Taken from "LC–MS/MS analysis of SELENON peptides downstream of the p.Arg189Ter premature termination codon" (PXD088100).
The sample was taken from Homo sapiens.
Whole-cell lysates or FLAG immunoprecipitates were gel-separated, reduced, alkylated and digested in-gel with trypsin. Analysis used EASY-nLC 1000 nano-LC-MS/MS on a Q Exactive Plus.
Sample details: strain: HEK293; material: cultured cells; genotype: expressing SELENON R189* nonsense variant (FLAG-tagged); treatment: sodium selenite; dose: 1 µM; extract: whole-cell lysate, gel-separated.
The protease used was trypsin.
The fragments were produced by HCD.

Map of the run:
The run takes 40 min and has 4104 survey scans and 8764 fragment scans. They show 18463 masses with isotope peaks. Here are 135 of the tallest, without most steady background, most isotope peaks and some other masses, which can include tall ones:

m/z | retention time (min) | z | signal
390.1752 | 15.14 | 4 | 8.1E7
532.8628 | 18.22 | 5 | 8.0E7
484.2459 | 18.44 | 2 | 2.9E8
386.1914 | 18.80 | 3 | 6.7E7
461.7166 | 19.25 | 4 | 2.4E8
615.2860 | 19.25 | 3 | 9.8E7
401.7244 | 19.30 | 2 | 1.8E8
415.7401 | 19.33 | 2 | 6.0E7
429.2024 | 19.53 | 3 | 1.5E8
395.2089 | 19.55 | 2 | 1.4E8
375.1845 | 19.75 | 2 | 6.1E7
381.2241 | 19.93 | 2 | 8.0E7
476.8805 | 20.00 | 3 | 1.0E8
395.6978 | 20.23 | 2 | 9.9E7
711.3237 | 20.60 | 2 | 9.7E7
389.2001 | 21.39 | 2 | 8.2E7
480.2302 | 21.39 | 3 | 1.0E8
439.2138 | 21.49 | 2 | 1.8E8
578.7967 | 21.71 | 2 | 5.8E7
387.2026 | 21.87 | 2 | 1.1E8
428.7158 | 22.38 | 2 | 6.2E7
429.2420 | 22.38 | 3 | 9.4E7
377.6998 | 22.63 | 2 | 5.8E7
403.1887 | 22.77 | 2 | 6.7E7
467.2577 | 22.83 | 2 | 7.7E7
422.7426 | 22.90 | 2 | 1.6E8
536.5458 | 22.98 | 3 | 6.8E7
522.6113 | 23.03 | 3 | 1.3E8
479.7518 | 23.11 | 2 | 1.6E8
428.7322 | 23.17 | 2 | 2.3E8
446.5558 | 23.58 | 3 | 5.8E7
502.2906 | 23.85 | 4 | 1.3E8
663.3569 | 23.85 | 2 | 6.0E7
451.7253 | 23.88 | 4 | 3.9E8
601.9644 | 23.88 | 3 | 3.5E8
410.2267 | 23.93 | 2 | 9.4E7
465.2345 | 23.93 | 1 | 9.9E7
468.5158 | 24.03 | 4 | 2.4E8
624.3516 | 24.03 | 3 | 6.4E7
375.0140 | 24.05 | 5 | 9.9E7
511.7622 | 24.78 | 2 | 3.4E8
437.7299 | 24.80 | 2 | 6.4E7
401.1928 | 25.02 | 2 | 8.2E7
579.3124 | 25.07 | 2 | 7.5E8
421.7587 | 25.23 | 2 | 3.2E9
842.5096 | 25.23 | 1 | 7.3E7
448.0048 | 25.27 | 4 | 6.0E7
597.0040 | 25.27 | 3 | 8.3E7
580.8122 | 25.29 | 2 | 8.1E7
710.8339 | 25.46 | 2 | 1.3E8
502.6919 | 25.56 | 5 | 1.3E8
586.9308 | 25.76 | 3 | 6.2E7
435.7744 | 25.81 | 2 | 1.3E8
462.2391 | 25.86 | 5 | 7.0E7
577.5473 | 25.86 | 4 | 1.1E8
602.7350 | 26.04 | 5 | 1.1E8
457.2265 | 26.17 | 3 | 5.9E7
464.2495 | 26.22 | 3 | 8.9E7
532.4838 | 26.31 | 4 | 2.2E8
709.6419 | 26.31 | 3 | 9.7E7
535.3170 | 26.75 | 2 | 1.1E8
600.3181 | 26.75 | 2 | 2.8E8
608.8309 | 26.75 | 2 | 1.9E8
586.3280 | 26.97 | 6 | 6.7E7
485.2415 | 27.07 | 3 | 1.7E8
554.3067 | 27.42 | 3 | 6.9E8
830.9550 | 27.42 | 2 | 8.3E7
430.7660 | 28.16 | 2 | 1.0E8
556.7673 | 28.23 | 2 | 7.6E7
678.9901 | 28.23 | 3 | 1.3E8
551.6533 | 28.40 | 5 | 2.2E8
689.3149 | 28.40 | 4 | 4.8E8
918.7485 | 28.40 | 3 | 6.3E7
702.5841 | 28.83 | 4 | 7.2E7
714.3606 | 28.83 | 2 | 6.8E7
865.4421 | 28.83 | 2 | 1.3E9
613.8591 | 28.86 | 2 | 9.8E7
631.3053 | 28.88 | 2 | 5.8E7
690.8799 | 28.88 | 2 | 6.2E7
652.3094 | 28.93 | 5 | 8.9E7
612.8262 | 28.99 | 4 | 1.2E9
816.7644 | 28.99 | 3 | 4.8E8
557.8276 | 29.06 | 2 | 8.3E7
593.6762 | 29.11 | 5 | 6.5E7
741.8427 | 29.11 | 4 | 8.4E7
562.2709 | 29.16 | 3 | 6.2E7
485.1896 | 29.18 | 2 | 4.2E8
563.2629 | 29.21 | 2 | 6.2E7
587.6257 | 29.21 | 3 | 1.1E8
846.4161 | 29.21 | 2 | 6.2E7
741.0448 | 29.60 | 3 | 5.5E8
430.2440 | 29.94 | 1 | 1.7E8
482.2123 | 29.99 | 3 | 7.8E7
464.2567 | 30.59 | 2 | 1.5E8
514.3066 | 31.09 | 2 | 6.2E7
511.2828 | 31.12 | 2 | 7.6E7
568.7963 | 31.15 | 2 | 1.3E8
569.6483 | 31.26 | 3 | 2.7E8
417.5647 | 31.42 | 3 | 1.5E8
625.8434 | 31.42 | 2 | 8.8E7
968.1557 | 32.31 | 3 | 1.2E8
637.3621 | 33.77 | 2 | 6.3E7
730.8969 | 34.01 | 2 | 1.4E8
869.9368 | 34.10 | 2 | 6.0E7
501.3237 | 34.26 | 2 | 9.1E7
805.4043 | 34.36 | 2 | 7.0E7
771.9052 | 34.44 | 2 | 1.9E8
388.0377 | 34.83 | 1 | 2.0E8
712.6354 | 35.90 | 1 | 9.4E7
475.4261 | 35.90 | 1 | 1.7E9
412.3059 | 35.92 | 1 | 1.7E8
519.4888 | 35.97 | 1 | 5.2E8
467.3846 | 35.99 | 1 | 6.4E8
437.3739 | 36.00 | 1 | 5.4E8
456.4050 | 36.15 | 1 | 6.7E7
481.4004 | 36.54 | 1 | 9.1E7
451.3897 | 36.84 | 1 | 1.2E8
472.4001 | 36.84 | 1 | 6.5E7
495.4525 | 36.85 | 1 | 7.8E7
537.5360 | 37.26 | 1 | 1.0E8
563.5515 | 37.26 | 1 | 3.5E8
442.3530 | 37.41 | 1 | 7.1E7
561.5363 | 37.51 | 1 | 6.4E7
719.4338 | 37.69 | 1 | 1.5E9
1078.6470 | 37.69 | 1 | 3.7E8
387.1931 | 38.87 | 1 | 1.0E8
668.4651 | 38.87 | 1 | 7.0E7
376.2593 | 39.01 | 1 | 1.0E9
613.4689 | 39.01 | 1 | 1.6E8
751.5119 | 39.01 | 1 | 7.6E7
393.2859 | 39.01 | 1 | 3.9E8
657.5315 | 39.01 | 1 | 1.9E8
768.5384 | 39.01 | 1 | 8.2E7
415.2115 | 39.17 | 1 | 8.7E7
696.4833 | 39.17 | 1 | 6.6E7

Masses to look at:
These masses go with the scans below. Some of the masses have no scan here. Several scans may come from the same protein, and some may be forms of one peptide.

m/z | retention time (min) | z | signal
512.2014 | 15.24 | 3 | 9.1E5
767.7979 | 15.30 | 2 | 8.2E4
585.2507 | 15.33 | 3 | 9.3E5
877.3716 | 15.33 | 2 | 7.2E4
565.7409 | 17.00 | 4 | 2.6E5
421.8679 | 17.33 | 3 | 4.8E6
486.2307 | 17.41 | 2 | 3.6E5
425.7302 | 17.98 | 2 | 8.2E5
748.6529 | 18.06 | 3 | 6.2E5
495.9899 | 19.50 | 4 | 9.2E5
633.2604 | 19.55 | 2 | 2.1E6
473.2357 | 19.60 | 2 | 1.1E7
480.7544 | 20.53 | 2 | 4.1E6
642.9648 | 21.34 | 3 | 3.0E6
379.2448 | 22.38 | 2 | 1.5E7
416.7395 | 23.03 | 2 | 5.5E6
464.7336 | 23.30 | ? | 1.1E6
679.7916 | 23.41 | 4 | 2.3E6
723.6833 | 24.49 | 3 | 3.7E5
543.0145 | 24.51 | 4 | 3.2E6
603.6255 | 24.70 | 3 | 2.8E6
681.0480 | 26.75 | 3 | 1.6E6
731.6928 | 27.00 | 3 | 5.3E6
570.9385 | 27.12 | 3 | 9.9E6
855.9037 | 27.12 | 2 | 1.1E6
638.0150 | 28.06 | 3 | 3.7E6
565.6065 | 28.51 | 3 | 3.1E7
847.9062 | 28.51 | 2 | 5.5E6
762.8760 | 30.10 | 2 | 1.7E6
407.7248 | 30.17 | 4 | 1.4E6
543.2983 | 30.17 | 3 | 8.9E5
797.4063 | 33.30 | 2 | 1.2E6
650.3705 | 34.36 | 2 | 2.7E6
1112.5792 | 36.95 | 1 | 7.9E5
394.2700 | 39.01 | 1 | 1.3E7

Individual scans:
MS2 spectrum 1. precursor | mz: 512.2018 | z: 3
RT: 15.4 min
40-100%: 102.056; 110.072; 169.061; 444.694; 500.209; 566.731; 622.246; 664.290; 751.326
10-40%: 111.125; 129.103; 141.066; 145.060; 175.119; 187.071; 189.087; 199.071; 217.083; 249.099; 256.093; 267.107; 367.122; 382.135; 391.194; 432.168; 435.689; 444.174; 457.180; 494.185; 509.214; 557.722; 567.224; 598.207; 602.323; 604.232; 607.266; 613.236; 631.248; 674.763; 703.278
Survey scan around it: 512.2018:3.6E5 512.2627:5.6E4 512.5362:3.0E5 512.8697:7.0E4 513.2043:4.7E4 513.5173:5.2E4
Peptide candidates: {"EGSEDEHSGSESER": 0.99}
Interpreted peaks: 102.056 = a1; 110.072 = Imm-H; 145.060 = int GS; 169.061 = b2-H2O; 175.119 = y1; 187.071 = b2; 189.087 = int SE-CO; 199.071 = int SE-H2O; 217.083 = int SE; 249.099 = int EH-H2O; 256.093 = b3-H2O; 267.107 = int EH; 382.135 = int DEH; 391.194 = y3; 435.689 = y8-H2O 2+; 444.694 = y8 2+; 500.209 = y9-H2O 2+; 509.214 = y9 2+; 557.722 = y10-H2O 2+; 566.731 = y10 2+; 607.266 = y5; 622.246 = y11-H2O 2+; 631.248 = y11 2+; 664.290 = y6; 674.763 = y12 2+; 703.278 = y13 2+; 751.326 = y7

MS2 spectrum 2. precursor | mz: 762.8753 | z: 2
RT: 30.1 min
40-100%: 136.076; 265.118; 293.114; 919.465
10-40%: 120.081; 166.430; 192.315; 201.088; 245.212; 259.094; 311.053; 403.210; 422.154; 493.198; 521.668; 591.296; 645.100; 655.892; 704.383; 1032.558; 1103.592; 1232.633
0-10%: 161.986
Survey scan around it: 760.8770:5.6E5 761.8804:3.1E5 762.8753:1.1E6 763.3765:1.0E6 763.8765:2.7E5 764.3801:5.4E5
Peptide candidates: {"YEEALSQLEESVK": 0.99}
Interpreted peaks: 136.076 = Imm-Y; 201.088 = int EA; 259.094 = int EE; 265.118 = a2; 293.114 = b2; 422.154 = b3; 493.198 = b4; 591.296 = y5; 704.383 = y6; 919.465 = y8; 1032.558 = y9; 1103.592 = y10; 1232.633 = y11

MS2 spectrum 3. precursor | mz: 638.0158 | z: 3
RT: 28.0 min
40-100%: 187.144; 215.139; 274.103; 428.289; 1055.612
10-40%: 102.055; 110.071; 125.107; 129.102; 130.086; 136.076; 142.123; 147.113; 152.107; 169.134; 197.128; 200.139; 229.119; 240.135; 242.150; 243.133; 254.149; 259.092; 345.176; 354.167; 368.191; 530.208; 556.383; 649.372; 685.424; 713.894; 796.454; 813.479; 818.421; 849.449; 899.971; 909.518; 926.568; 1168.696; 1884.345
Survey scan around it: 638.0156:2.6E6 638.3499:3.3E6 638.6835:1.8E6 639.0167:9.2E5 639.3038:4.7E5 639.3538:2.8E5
Peptide candidates: {"LTGDVEELEIQEKPALK": 0.99}
Interpreted peaks: 102.055 = Imm-E; 129.102 = y1-H2O; 130.086 = y1-NH3; 147.113 = y1; 187.144 = a2; 197.128 = b2-H2O; 215.139 = b2; 229.119 = int VE; 242.150 = int IQ; 243.133 = int EL; 254.149 = b3-H2O; 259.092 = int EE; 274.103 = int TGD; 428.289 = y4; 556.383 = y5; 649.372 = y11 2+; 685.424 = y6; 713.894 = y12 2+; 796.454 = y7-NH3; 813.479 = y7; 849.449 = y15 2+; 899.971 = y16 2+; 926.568 = y8; 1055.612 = y9; 1168.696 = y10

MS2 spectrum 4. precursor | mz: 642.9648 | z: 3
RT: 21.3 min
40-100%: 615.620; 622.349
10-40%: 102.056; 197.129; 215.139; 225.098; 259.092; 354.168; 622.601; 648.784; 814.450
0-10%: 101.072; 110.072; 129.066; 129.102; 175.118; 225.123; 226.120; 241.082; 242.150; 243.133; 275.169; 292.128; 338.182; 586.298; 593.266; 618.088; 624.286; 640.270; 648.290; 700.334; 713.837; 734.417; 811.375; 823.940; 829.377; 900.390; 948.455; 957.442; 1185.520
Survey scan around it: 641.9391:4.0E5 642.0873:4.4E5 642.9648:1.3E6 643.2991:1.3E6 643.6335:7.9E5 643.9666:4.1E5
Peptide candidates: {"ELEELQNNQENSSHQK": 0.99}
Interpreted peaks: 101.072 = Imm-Q; 102.056 = a1; 110.072 = Imm-H; 129.102 = y1-H2O; 215.139 = a2; 225.123 = b2-H2O; 243.133 = b2; 275.169 = y2; 354.168 = b3-H2O; 586.298 = y5; 593.266 = y10 2+; 648.290 = y11-H2O 2+; 648.784 = y11-NH3 2+; 700.334 = y6; 713.837 = y12 2+; 811.375 = y7-H2O; 829.377 = y7; 957.442 = y8; 1185.520 = y10

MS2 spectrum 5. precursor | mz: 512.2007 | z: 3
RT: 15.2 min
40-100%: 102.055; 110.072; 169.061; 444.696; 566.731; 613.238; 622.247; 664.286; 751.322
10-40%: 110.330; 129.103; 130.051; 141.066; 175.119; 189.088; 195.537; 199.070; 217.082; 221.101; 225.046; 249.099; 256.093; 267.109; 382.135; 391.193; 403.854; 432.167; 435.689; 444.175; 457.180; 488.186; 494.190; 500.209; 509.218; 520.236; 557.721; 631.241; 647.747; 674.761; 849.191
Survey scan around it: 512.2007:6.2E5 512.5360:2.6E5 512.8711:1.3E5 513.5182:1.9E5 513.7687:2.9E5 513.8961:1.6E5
Same precursor as scan 1 and at about the same time. Recurring here: scan 1's y3, y6, y7, y8 2+, y9 2+, y10 2+, y11 2+ and y12 2+.
Peptide candidates: {"EGSEDEHSGSESER": 0.99}
Interpreted peaks: 102.055 = a1; 110.072 = Imm-H; 169.061 = b2-H2O; 175.119 = y1; 189.088 = int SE-CO; 199.070 = int SE-H2O; 217.082 = int SE; 249.099 = int EH-H2O; 256.093 = b3-H2O; 267.109 = int EH; 382.135 = int DEH; 391.193 = y3; 435.689 = y8-H2O 2+; 444.696 = y8 2+; 500.209 = y9-H2O 2+; 509.218 = y9 2+; 520.236 = y4; 557.721 = y10-H2O 2+; 566.731 = y10 2+; 622.247 = y11-H2O 2+; 631.241 = y11 2+; 664.286 = y6; 674.761 = y12 2+; 751.322 = y7

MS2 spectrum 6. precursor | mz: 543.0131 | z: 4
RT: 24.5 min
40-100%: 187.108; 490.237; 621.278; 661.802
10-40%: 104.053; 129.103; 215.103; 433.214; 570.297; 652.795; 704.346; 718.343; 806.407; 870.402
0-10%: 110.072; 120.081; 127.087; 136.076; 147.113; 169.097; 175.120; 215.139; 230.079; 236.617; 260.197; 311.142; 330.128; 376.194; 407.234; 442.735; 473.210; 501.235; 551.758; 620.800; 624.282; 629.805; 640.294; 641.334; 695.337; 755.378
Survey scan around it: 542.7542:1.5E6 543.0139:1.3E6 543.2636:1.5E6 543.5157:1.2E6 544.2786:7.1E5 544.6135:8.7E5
Peptide candidates: {"ELM(ox)THHVHTYGLIMGGSNR": 0.95}
Interpreted peaks: 104.053 = Imm-M; 110.072 = Imm-H; 136.076 = Imm-Y; 175.120 = y1; 215.139 = a2; 236.617 = y5-H2O 2+; 311.142 = y6 2+; 376.194 = y3; 433.214 = y4; 473.210 = b4-H2O; 490.237 = y5; 501.235 = b8 2+; 551.758 = b9 2+; 621.278 = y6; 624.282 = b10-H2O 2+; 652.795 = b11-H2O 2+; 661.802 = b11 2+; 718.343 = b12 2+

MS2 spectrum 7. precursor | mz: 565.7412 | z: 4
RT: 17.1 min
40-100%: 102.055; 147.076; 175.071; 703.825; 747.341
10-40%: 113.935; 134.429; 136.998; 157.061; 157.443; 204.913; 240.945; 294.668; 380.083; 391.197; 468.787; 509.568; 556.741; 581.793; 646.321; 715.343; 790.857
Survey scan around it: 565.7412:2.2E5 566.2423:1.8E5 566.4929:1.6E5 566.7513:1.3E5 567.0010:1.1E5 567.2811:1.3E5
Peptide candidates: {"SSSSEDSSSDEEEEQKKPM(ox)K": 0.90}
Interpreted peaks: 102.055 = Imm-E; 147.076 = a2; 157.061 = b2-H2O; 175.071 = b2; 391.197 = y3; 581.793 = y9 2+; 703.825 = y11 2+; 715.343 = y12-CH4SO 2+; 747.341 = y12 2+; 790.857 = y13 2+

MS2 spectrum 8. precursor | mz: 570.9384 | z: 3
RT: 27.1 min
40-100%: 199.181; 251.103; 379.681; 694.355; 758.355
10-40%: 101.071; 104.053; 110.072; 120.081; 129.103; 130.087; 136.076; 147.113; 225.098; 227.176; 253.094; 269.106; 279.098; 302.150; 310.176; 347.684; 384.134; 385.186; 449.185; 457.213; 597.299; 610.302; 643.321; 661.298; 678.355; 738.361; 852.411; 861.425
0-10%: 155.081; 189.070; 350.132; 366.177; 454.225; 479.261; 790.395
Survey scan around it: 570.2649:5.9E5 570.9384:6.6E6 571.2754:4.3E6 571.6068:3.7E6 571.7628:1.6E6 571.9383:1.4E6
Peptide candidates: {"LLDHMQNTPGFM(ox)YK": 0.99}
Interpreted peaks: 101.071 = Imm-Q; 104.053 = Imm-M; 110.072 = Imm-H; 120.081 = Imm-F; 129.103 = y1-H2O; 130.087 = y1-NH3; 136.076 = Imm-Y; 147.113 = y1; 155.081 = int PG; 199.181 = a2; 225.098 = int DH-CO; 227.176 = b2; 253.094 = int DH; 269.106 = int HM; 302.150 = int PGF; 310.176 = y2; 347.684 = y6-CH4SO 2+; 366.177 = int LDH; 379.681 = y6 2+; 384.134 = int DHM; 449.185 = int PGFM(ox); 457.213 = y3; 479.261 = b4; 610.302 = b5; 661.298 = y5; 694.355 = y6-CH4SO; 738.361 = b6; 758.355 = y6; 852.411 = b7

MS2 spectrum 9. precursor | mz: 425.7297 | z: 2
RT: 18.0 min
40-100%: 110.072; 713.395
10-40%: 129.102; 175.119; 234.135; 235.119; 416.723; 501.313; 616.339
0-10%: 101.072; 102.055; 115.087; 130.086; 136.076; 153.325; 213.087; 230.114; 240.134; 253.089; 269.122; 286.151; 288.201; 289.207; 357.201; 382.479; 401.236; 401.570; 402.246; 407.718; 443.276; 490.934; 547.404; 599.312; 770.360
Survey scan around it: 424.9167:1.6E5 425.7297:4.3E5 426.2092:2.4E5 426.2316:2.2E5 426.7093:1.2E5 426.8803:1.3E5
Peptide candidates: {"HPDVVQR": 0.99}
Interpreted peaks: 101.072 = Imm-Q; 110.072 = Imm-H; 175.119 = y1; 213.087 = int PD; 235.119 = b2; 286.151 = y2-NH3; 357.201 = y6 2+; 402.246 = y3; 416.723 = precursor-H2O 2+; 501.313 = y4; 599.312 = y5-NH3; 616.339 = y5; 713.395 = y6

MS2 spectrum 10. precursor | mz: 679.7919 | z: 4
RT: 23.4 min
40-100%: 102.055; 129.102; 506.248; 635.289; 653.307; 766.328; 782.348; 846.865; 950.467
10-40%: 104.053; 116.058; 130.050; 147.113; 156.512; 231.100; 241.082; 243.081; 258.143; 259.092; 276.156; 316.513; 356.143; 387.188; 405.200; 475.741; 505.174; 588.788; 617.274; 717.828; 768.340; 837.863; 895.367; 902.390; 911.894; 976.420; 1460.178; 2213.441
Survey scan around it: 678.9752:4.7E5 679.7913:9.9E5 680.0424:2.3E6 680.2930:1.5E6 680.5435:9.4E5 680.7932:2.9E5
Peptide candidates: {"KAQLENHEPEEEEEEEMETEEK": 0.99}
Interpreted peaks: 102.055 = Imm-E; 104.053 = Imm-M; 129.102 = y1-H2O; 147.113 = y1; 231.100 = int ET; 241.082 = int EE-H2O; 258.143 = y2-H2O; 259.092 = int EE; 276.156 = y2; 356.143 = int EPE; 387.188 = y3-H2O; 405.200 = y3; 475.741 = b8 2+; 506.248 = y4; 588.788 = b10 2+; 617.274 = y5-H2O; 635.289 = y5; 653.307 = b11 2+; 717.828 = b12 2+; 766.328 = y6; 782.348 = b13 2+; 837.863 = b14-H2O 2+; 846.865 = b14 2+; 895.367 = y7; 902.390 = b15-H2O 2+; 950.467 = b8

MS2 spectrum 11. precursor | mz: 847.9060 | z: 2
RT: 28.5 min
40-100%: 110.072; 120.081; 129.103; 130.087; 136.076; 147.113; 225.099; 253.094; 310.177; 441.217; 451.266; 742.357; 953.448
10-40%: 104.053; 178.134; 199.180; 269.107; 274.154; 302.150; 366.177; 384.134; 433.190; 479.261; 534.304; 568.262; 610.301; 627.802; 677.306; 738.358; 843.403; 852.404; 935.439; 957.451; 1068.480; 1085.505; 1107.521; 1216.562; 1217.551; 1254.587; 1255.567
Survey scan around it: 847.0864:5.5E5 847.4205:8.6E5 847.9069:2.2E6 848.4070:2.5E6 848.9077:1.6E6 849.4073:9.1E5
Compared with scan 8, this peptide measures about 16.00 Da lighter. Recurring here: scan 8's b4, b5, b6, b7, y1 and y2. Shifted by that mass: that scan's y3 to 441.217, y6 to 742.357.
Peptide candidates: {"LLDHMQNTPGFMYK": 0.99}
Interpreted peaks: 104.053 = Imm-M; 110.072 = Imm-H; 120.081 = Imm-F; 129.103 = y1-H2O; 130.087 = y1-NH3; 136.076 = Imm-Y; 147.113 = y1; 199.180 = a2; 225.099 = int DH-CO; 253.094 = int DH; 269.107 = int HM; 302.150 = int PGF; 310.177 = y2; 366.177 = int LDH; 384.134 = int DHM; 433.190 = int PGFM; 441.217 = y3; 451.266 = a4; 479.261 = b4; 610.301 = b5; 627.802 = b11 2+; 677.306 = y11 2+; 738.358 = b6; 742.357 = y6; 843.403 = y7; 852.404 = b7; 935.439 = b8-H2O; 953.448 = b8; 957.451 = y8; 1068.480 = y9-NH3; 1085.505 = y9; 1107.521 = b10; 1216.562 = y10; 1254.587 = b11

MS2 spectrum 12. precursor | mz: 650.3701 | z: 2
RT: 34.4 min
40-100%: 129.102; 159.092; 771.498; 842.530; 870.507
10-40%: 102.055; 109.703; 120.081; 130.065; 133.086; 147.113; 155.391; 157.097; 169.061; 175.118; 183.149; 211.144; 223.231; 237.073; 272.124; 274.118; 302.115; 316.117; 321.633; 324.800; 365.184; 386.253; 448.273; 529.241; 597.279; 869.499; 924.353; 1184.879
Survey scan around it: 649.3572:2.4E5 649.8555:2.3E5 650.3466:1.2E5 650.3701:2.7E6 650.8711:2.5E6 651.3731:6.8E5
Peptide candidates: {"GVDWAPLLSTLK": 0.99}
Interpreted peaks: 129.102 = a2; 147.113 = y1; 157.097 = b2; 159.092 = Imm-W; 183.149 = int PL-CO; 211.144 = int PL; 272.124 = b3; 274.118 = int DW-CO; 302.115 = int DW; 386.253 = y7 2+; 448.273 = y4; 529.241 = b5; 771.498 = y7; 842.530 = y8

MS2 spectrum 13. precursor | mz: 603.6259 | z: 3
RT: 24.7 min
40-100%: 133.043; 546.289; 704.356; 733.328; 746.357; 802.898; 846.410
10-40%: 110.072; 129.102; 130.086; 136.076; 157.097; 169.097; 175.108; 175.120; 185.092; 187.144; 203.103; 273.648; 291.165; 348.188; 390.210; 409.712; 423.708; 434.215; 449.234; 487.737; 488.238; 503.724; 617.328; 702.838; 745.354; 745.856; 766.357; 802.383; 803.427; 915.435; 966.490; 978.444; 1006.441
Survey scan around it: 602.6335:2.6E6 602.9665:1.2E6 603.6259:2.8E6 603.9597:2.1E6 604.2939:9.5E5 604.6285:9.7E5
Peptide candidates: {"GGYRPSDLC(cam)VSAPTGSGK": 0.99}
Interpreted peaks: 129.102 = y1-H2O; 130.086 = y1-NH3; 133.043 = Imm-C(cam); 136.076 = Imm-Y; 157.097 = int PS-CO; 169.097 = int AP; 185.092 = int PS; 273.648 = y6 2+; 291.165 = y3; 348.188 = y4; 423.708 = b8 2+; 434.215 = b4; 449.234 = y5; 503.724 = b9 2+; 546.289 = y6; 617.328 = y7; 704.356 = y8; 733.328 = b7; 803.427 = y9; 846.410 = b8; 978.444 = a9; 1006.441 = b9

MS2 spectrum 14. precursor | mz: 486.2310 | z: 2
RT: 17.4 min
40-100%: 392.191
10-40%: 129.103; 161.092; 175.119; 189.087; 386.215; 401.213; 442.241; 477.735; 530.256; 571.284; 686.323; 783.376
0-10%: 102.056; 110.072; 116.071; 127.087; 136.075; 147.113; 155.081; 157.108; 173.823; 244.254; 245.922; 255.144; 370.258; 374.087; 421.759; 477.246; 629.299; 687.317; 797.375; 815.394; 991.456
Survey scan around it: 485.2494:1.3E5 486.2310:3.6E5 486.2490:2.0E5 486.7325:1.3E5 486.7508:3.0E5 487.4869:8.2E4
Peptide candidates: {"TSPGGADGGPR": 0.99}
Interpreted peaks: 127.087 = int PG-CO; 155.081 = int PG; 157.108 = y1-H2O; 161.092 = a2; 175.119 = y1; 189.087 = b2; 255.144 = y2-NH3; 386.215 = y4; 392.191 = y9 2+; 629.299 = y7; 686.323 = y8; 783.376 = y9
Likely also present: RVADEPER, charge 2, m/z 486.25; its peaks: 401.213 = y3; 442.241 = b4; 530.256 = y4; 571.284 = b5; 797.375 = b7; 815.394 = y7

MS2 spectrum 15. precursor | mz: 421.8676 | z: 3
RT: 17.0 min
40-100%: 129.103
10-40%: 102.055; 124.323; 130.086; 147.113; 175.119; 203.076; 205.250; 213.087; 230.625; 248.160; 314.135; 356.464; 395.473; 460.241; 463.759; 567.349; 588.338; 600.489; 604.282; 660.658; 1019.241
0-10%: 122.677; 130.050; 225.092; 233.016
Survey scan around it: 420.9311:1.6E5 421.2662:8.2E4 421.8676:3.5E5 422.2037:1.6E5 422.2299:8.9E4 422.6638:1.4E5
Peptide candidates: {"KM(ox)VNDAEPDTK": 0.90}
Interpreted peaks: 102.055 = Imm-E; 129.103 = y1-H2O; 130.086 = y1-NH3; 147.113 = y1; 230.625 = y4 2+; 248.160 = y2; 314.135 = int PDT; 460.241 = y4; 604.282 = b5

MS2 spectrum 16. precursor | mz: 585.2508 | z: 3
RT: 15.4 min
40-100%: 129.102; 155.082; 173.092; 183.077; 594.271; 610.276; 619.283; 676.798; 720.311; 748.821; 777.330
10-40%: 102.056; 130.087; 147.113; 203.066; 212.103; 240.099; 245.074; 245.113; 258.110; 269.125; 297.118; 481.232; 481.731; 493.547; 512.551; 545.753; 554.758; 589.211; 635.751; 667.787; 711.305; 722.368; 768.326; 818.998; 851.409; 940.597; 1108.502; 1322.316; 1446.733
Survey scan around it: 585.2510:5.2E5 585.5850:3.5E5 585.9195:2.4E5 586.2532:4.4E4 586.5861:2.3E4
Peptide candidates: {"EAGGSDEEQEKGSSSEK": 0.99}
Interpreted peaks: 102.056 = a1; 129.102 = y1-H2O; 130.087 = y1-NH3; 147.113 = y1; 173.092 = a2; 183.077 = b2-H2O; 203.066 = int SD; 240.099 = b3-H2O; 258.110 = b3; 269.125 = y5 2+; 297.118 = b4-H2O; 481.232 = y9-H2O 2+; 481.731 = y9-NH3 2+; 545.753 = y10-H2O 2+; 554.758 = y10 2+; 594.271 = y6; 610.276 = y11-H2O 2+; 619.283 = y11 2+; 667.787 = y12-H2O 2+; 676.798 = y12 2+; 711.305 = y13-H2O 2+; 720.311 = y13 2+; 722.368 = y7; 748.821 = y14 2+; 768.326 = y15-H2O 2+; 777.330 = y15 2+; 851.409 = y8; 1108.502 = y10

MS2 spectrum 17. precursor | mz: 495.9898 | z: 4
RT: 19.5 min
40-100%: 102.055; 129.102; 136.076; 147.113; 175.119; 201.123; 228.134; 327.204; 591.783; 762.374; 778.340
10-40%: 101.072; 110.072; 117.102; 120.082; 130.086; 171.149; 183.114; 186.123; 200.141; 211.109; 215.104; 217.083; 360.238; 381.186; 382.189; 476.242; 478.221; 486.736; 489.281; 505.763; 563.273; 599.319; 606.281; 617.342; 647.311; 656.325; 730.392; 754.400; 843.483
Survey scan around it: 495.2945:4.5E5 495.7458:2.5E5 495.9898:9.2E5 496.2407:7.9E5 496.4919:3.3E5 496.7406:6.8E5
Peptide candidates: {"VQVVDEEGDQQHQEGKR": 0.99}
Interpreted peaks: 101.072 = Imm-Q; 102.055 = Imm-E; 110.072 = Imm-H; 175.119 = y1; 186.123 = int GK; 200.141 = a2; 211.109 = b2-NH3; 215.104 = int VD; 228.134 = b2; 327.204 = b3; 360.238 = y3; 489.281 = y4; 505.763 = y8 2+; 563.273 = y9 2+; 591.783 = y10 2+; 599.319 = y5-H2O; 617.342 = y5; 647.311 = y11-H2O 2+; 754.400 = y6; 778.340 = y13 2+

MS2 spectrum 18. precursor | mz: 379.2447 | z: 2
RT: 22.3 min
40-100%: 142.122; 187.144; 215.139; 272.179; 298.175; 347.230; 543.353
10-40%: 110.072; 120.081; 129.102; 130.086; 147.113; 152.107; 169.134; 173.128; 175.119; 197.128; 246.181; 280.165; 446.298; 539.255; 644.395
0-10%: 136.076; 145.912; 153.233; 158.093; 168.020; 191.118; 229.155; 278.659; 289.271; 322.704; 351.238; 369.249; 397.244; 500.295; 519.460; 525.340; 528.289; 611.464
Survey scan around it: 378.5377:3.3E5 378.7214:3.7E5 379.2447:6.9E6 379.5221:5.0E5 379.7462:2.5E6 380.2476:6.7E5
Peptide candidates: {"ITPVTVK": 0.99}
Interpreted peaks: 129.102 = y1-H2O; 130.086 = y1-NH3; 147.113 = y1; 187.144 = a2; 197.128 = b2-H2O; 215.139 = b2; 229.155 = y2-NH3; 246.181 = y2; 272.179 = y5 2+; 280.165 = int TPV-H2O; 298.175 = int TPV; 322.704 = y6 2+; 347.230 = y3; 397.244 = int PVTV; 446.298 = y4; 525.340 = y5-H2O; 543.353 = y5; 644.395 = y6

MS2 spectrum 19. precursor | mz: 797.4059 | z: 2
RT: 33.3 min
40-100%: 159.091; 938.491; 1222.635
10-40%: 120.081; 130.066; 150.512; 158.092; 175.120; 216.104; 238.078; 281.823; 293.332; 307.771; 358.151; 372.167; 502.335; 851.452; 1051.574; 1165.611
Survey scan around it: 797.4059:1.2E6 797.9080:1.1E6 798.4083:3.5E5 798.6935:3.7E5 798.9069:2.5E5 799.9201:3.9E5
Peptide candidates: {"NAWGNLSYADLITR": 0.99}
Interpreted peaks: 158.092 = a2; 159.091 = Imm-W; 175.120 = y1; 358.151 = int WGN; 372.167 = b3; 502.335 = y4; 851.452 = y7; 938.491 = y8; 1051.574 = y9; 1165.611 = y10; 1222.635 = y11

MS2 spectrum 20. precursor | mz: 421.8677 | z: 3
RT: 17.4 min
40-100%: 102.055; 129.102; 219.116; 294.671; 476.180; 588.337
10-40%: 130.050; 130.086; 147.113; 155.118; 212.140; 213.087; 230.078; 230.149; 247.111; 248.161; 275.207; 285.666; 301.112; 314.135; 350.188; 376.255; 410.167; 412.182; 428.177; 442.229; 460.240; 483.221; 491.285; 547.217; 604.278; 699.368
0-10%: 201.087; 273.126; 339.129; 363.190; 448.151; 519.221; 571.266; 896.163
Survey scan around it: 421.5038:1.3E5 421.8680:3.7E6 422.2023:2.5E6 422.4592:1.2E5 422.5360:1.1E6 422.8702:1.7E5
Peptide candidates: {"M(ox)VNDAEPDTKK": 0.99}
Interpreted peaks: 102.055 = Imm-E; 129.102 = y1-H2O; 130.086 = y1-NH3; 147.113 = y1; 201.087 = int AE; 212.140 = int TK-H2O; 213.087 = int PD; 219.116 = a2; 230.078 = int ND; 230.149 = int TK; 247.111 = b2; 275.207 = y2; 285.666 = y5-H2O 2+; 294.671 = y5 2+; 301.112 = int NDA; 314.135 = int PDT; 350.188 = y6-H2O 2+; 376.255 = y3; 412.182 = b4-CH4SO; 442.229 = int PDTK; 476.180 = b4; 483.221 = b5-CH4SO; 491.285 = y4; 519.221 = a5; 547.217 = b5; 588.337 = y5; 699.368 = y6-H2O

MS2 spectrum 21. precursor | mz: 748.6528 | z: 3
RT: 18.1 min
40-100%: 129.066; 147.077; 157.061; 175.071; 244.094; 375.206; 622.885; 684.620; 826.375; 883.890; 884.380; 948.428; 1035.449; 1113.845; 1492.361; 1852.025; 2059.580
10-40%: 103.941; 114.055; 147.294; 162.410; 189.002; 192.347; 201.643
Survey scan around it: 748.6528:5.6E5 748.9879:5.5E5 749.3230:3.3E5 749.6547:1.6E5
Peptide candidates: {"SSSSEDSSSDEEEEQKKPMK": 0.90}
Interpreted peaks: 147.077 = a2; 157.061 = b2-H2O; 175.071 = b2; 244.094 = b3-H2O; 375.206 = y3; 826.375 = y14 2+; 883.890 = y15 2+; 1035.449 = y18 2+

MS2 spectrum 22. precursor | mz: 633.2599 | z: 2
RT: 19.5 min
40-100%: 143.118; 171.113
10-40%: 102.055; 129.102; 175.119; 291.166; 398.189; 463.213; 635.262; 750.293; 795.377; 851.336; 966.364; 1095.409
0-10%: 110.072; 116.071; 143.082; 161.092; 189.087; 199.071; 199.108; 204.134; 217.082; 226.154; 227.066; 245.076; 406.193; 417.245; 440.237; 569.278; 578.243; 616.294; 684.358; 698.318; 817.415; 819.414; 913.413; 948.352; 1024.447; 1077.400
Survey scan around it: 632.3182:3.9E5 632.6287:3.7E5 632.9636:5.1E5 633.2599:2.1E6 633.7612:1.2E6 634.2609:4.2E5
Peptide candidates: {"GLEDTDGDGDSGK": 0.99}
Interpreted peaks: 102.055 = Imm-E; 129.102 = y1-H2O; 143.118 = a2; 171.113 = b2; 189.087 = int DT-CO; 199.071 = int DT-H2O; 204.134 = y2; 217.082 = int DT; 227.066 = int ED-H2O; 245.076 = int ED; 291.166 = y3; 406.193 = y4; 463.213 = y5; 578.243 = y6; 635.262 = y7; 750.293 = y8; 851.336 = y9; 948.352 = y10-H2O; 966.364 = y10; 1077.400 = y11-H2O; 1095.409 = y11

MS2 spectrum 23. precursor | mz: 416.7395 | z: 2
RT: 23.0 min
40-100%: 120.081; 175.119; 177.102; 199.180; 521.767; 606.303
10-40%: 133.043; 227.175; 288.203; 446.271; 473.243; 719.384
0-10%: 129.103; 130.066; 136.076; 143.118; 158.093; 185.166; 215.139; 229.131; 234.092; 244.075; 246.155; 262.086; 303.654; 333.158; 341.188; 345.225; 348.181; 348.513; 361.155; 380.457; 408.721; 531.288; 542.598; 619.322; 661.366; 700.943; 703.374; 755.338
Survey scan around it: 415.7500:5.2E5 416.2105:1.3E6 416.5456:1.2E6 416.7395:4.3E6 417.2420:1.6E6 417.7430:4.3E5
Peptide candidates: {"LLC(cam)TVAR": 0.99}
Interpreted peaks: 133.043 = Imm-C(cam); 158.093 = y1-NH3; 175.119 = y1; 199.180 = a2; 227.175 = b2; 229.131 = y2-NH3; 234.092 = int C(cam)T-CO; 244.075 = int C(cam)T-H2O; 246.155 = y2; 262.086 = int C(cam)T; 303.654 = y5 2+; 345.225 = y3; 361.155 = int C(cam)TV; 446.271 = y4; 606.303 = y5; 719.384 = y6

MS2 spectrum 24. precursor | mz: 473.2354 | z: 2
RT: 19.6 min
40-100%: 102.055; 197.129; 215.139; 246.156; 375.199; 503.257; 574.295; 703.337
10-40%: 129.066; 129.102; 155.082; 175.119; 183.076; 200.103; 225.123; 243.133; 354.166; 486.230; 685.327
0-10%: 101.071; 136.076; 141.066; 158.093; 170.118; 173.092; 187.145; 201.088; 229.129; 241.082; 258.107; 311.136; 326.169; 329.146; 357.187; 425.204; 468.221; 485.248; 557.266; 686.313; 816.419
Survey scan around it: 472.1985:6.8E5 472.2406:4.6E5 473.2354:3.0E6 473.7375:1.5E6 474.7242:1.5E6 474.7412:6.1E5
Peptide candidates: {"ELEAQEAR": 0.99}
Interpreted peaks: 101.071 = Imm-Q; 102.055 = a1; 158.093 = y1-NH3; 173.092 = int EA-CO; 175.119 = y1; 183.076 = int EA-H2O; 200.103 = int AQ; 201.088 = int EA; 215.139 = a2; 225.123 = b2-H2O; 229.129 = y2-NH3; 243.133 = b2; 246.156 = y2; 258.107 = int QE; 311.136 = int EAQ-H2O; 329.146 = int EAQ; 354.166 = b3-H2O; 357.187 = y3-H2O; 375.199 = y3; 425.204 = b4-H2O; 485.248 = y4-H2O; 486.230 = y4-NH3; 503.257 = y4; 557.266 = y5-NH3; 574.295 = y5; 685.327 = y6-H2O; 686.313 = y6-NH3; 703.337 = y6; 816.419 = y7

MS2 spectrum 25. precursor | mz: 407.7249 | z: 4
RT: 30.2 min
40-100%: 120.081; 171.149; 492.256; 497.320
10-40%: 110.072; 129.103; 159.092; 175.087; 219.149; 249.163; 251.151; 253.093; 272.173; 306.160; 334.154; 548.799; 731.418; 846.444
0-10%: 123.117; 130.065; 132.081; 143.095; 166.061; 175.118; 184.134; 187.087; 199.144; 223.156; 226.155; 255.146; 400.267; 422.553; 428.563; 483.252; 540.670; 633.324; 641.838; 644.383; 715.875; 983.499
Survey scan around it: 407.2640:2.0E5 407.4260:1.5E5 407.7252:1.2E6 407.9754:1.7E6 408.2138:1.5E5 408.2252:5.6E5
Peptide candidates: {"VVFWLHDSFPKPR": 0.99}
Interpreted peaks: 110.072 = Imm-H; 120.081 = Imm-F; 159.092 = Imm-W; 171.149 = a2; 175.118 = y1; 199.144 = b2; 223.156 = int LH-CO; 226.155 = int PK; 249.163 = y4 2+; 251.151 = int LH; 253.093 = int HD; 255.146 = y2-NH3; 272.173 = y2; 306.160 = int FW-CO; 334.154 = int FW; 400.267 = y3; 483.252 = y8-H2O 2+; 492.256 = y8 2+; 497.320 = y4; 548.799 = y9 2+; 633.324 = y10-NH3 2+; 641.838 = y10 2+; 644.383 = y5; 731.418 = y6; 846.444 = y7; 983.499 = y8

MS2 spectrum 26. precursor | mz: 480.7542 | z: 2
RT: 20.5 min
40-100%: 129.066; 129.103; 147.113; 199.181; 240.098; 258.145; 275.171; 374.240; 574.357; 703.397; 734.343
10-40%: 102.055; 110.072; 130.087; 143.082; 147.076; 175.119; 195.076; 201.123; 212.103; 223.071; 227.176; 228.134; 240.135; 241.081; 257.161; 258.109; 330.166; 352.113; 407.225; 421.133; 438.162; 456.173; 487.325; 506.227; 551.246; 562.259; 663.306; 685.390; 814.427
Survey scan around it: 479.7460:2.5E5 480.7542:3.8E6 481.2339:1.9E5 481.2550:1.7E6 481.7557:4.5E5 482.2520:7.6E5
Peptide candidates: {"EQESLVQK": 0.99}
Interpreted peaks: 102.055 = a1; 129.103 = y1-H2O; 130.087 = y1-NH3; 147.113 = y1; 201.123 = int SL; 228.134 = int VQ; 240.098 = b2-H2O; 241.081 = b2-NH3; 257.161 = y2-H2O; 258.109 = b2; 258.145 = y2-NH3; 275.171 = y2; 330.166 = int ESL; 374.240 = y3; 407.225 = y7-H2O 2+; 456.173 = b4-H2O; 487.325 = y4; 574.357 = y5; 685.390 = y6-H2O; 703.397 = y6; 814.427 = y7-NH3

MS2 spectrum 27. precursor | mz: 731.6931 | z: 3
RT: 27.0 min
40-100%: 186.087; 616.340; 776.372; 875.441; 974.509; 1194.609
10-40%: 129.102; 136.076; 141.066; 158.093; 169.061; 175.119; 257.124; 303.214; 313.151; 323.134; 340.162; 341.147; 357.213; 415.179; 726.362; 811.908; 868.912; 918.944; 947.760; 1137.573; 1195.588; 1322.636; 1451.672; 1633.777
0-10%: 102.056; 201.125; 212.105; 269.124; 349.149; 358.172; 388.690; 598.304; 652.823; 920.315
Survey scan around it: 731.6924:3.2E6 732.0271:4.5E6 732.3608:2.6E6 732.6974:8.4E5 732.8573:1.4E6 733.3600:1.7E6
Peptide candidates: {"ANATVDGLEQGYVVC(cam)PSEKR": 0.99}
Interpreted peaks: 102.056 = Imm-E; 136.076 = Imm-Y; 158.093 = a2; 169.061 = b2-NH3; 175.119 = y1; 186.087 = b2; 201.125 = int TV; 257.124 = b3; 303.214 = y2; 340.162 = b4-H2O; 341.147 = b4-NH3; 349.149 = int QGY; 358.172 = b4; 388.690 = y6 2+; 415.179 = int DGLE; 616.340 = y5; 652.823 = y11-H2O 2+; 776.372 = y6; 868.912 = y15 2+; 875.441 = y7; 974.509 = y8; 1137.573 = y9

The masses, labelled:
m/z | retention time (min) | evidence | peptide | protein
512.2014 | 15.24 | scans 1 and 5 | EGSEDEHSGSESER | PAF1
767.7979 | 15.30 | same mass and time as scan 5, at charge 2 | EGSEDEHSGSESER | PAF1
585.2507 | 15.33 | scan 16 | EAGGSDEEQEKGSSSEK | PAF1
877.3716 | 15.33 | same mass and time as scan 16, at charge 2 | EAGGSDEEQEKGSSSEK | PAF1
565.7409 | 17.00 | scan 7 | SSSSEDSSSDEEEEQKKPM(ox)K | NOLC1
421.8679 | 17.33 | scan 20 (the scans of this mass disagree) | M(ox)VNDAEPDTKK | DDX18
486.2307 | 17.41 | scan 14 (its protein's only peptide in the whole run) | TSPGGADGGPR | DACT3 (rests on one peptide)
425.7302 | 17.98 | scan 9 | HPDVVQR | POLR3E
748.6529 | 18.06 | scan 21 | SSSSEDSSSDEEEEQKKPMK | NOLC1
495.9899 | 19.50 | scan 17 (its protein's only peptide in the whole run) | VQVVDEEGDQQHQEGKR | SP3 (rests on one peptide)
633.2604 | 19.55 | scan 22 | GLEDTDGDGDSGK | DDX51
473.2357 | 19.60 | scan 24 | ELEAQEAR | PAF1
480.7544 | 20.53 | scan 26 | EQESLVQK | DDX51
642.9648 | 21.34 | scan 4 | ELEELQNNQENSSHQK | SELENON
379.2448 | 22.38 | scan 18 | ITPVTVK | NOLC1
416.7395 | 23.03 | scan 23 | LLC(cam)TVAR | NCBP1
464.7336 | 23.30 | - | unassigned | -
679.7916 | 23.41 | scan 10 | KAQLENHEPEEEEEEEMETEEK | PAF1
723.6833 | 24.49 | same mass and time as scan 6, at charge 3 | ELM(ox)THHVHTYGLIMGGSNR | DDX18
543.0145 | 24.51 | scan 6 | ELM(ox)THHVHTYGLIMGGSNR | DDX18
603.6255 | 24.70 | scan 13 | GGYRPSDLC(cam)VSAPTGSGK | DDX51
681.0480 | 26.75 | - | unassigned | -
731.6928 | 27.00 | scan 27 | ANATVDGLEQGYVVC(cam)PSEKR | DDX18
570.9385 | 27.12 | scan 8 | LLDHMQNTPGFM(ox)YK | DDX18
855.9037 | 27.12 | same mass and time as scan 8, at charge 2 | LLDHMQNTPGFM(ox)YK | DDX18
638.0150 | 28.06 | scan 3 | LTGDVEELEIQEKPALK | CPSF3
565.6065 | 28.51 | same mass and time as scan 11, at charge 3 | LLDHMQNTPGFMYK | DDX18
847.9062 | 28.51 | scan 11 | LLDHMQNTPGFMYK | DDX18
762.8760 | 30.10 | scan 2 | YEEALSQLEESVK | DDX51
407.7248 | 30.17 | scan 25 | VVFWLHDSFPKPR | MLLT1
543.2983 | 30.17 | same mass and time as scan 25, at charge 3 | VVFWLHDSFPKPR | MLLT1
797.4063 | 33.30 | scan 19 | NAWGNLSYADLITR | FOXO3 (or a close relative)
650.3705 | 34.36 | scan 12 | GVDWAPLLSTLK | CEP78
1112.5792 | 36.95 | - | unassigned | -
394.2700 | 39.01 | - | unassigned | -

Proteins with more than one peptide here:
- Scans 1, 5, 10, 16 and 24: 4 peptides of RNA polymerase II-associated factor 1 homolog (PAF1, Q8N7H5). These scans cover residues 360-420 of its 531 residues.
- Scans 2, 13, 22 and 26: 4 peptides of ATP-dependent RNA helicase DDX51 (DDX51, Q8N8A6). These scans cover residues 245-262, 324-331, 460-472 and 646-658 of its 666 residues.
- Scans 6, 8, 11, 15, 20 and 27: 5 peptides of ATP-dependent RNA helicase DDX18 (DDX18, Q9NVP1). These scans cover residues 116-127, 273-291, 312-325 and 393-412 of its 670 residues.
- Scans 7, 18 and 21: 2 peptides of Nucleolar and coiled-body phosphoprotein 1 (NOLC1, Q14978). These scans cover residues 187-193 and 264-283 of its 699 residues.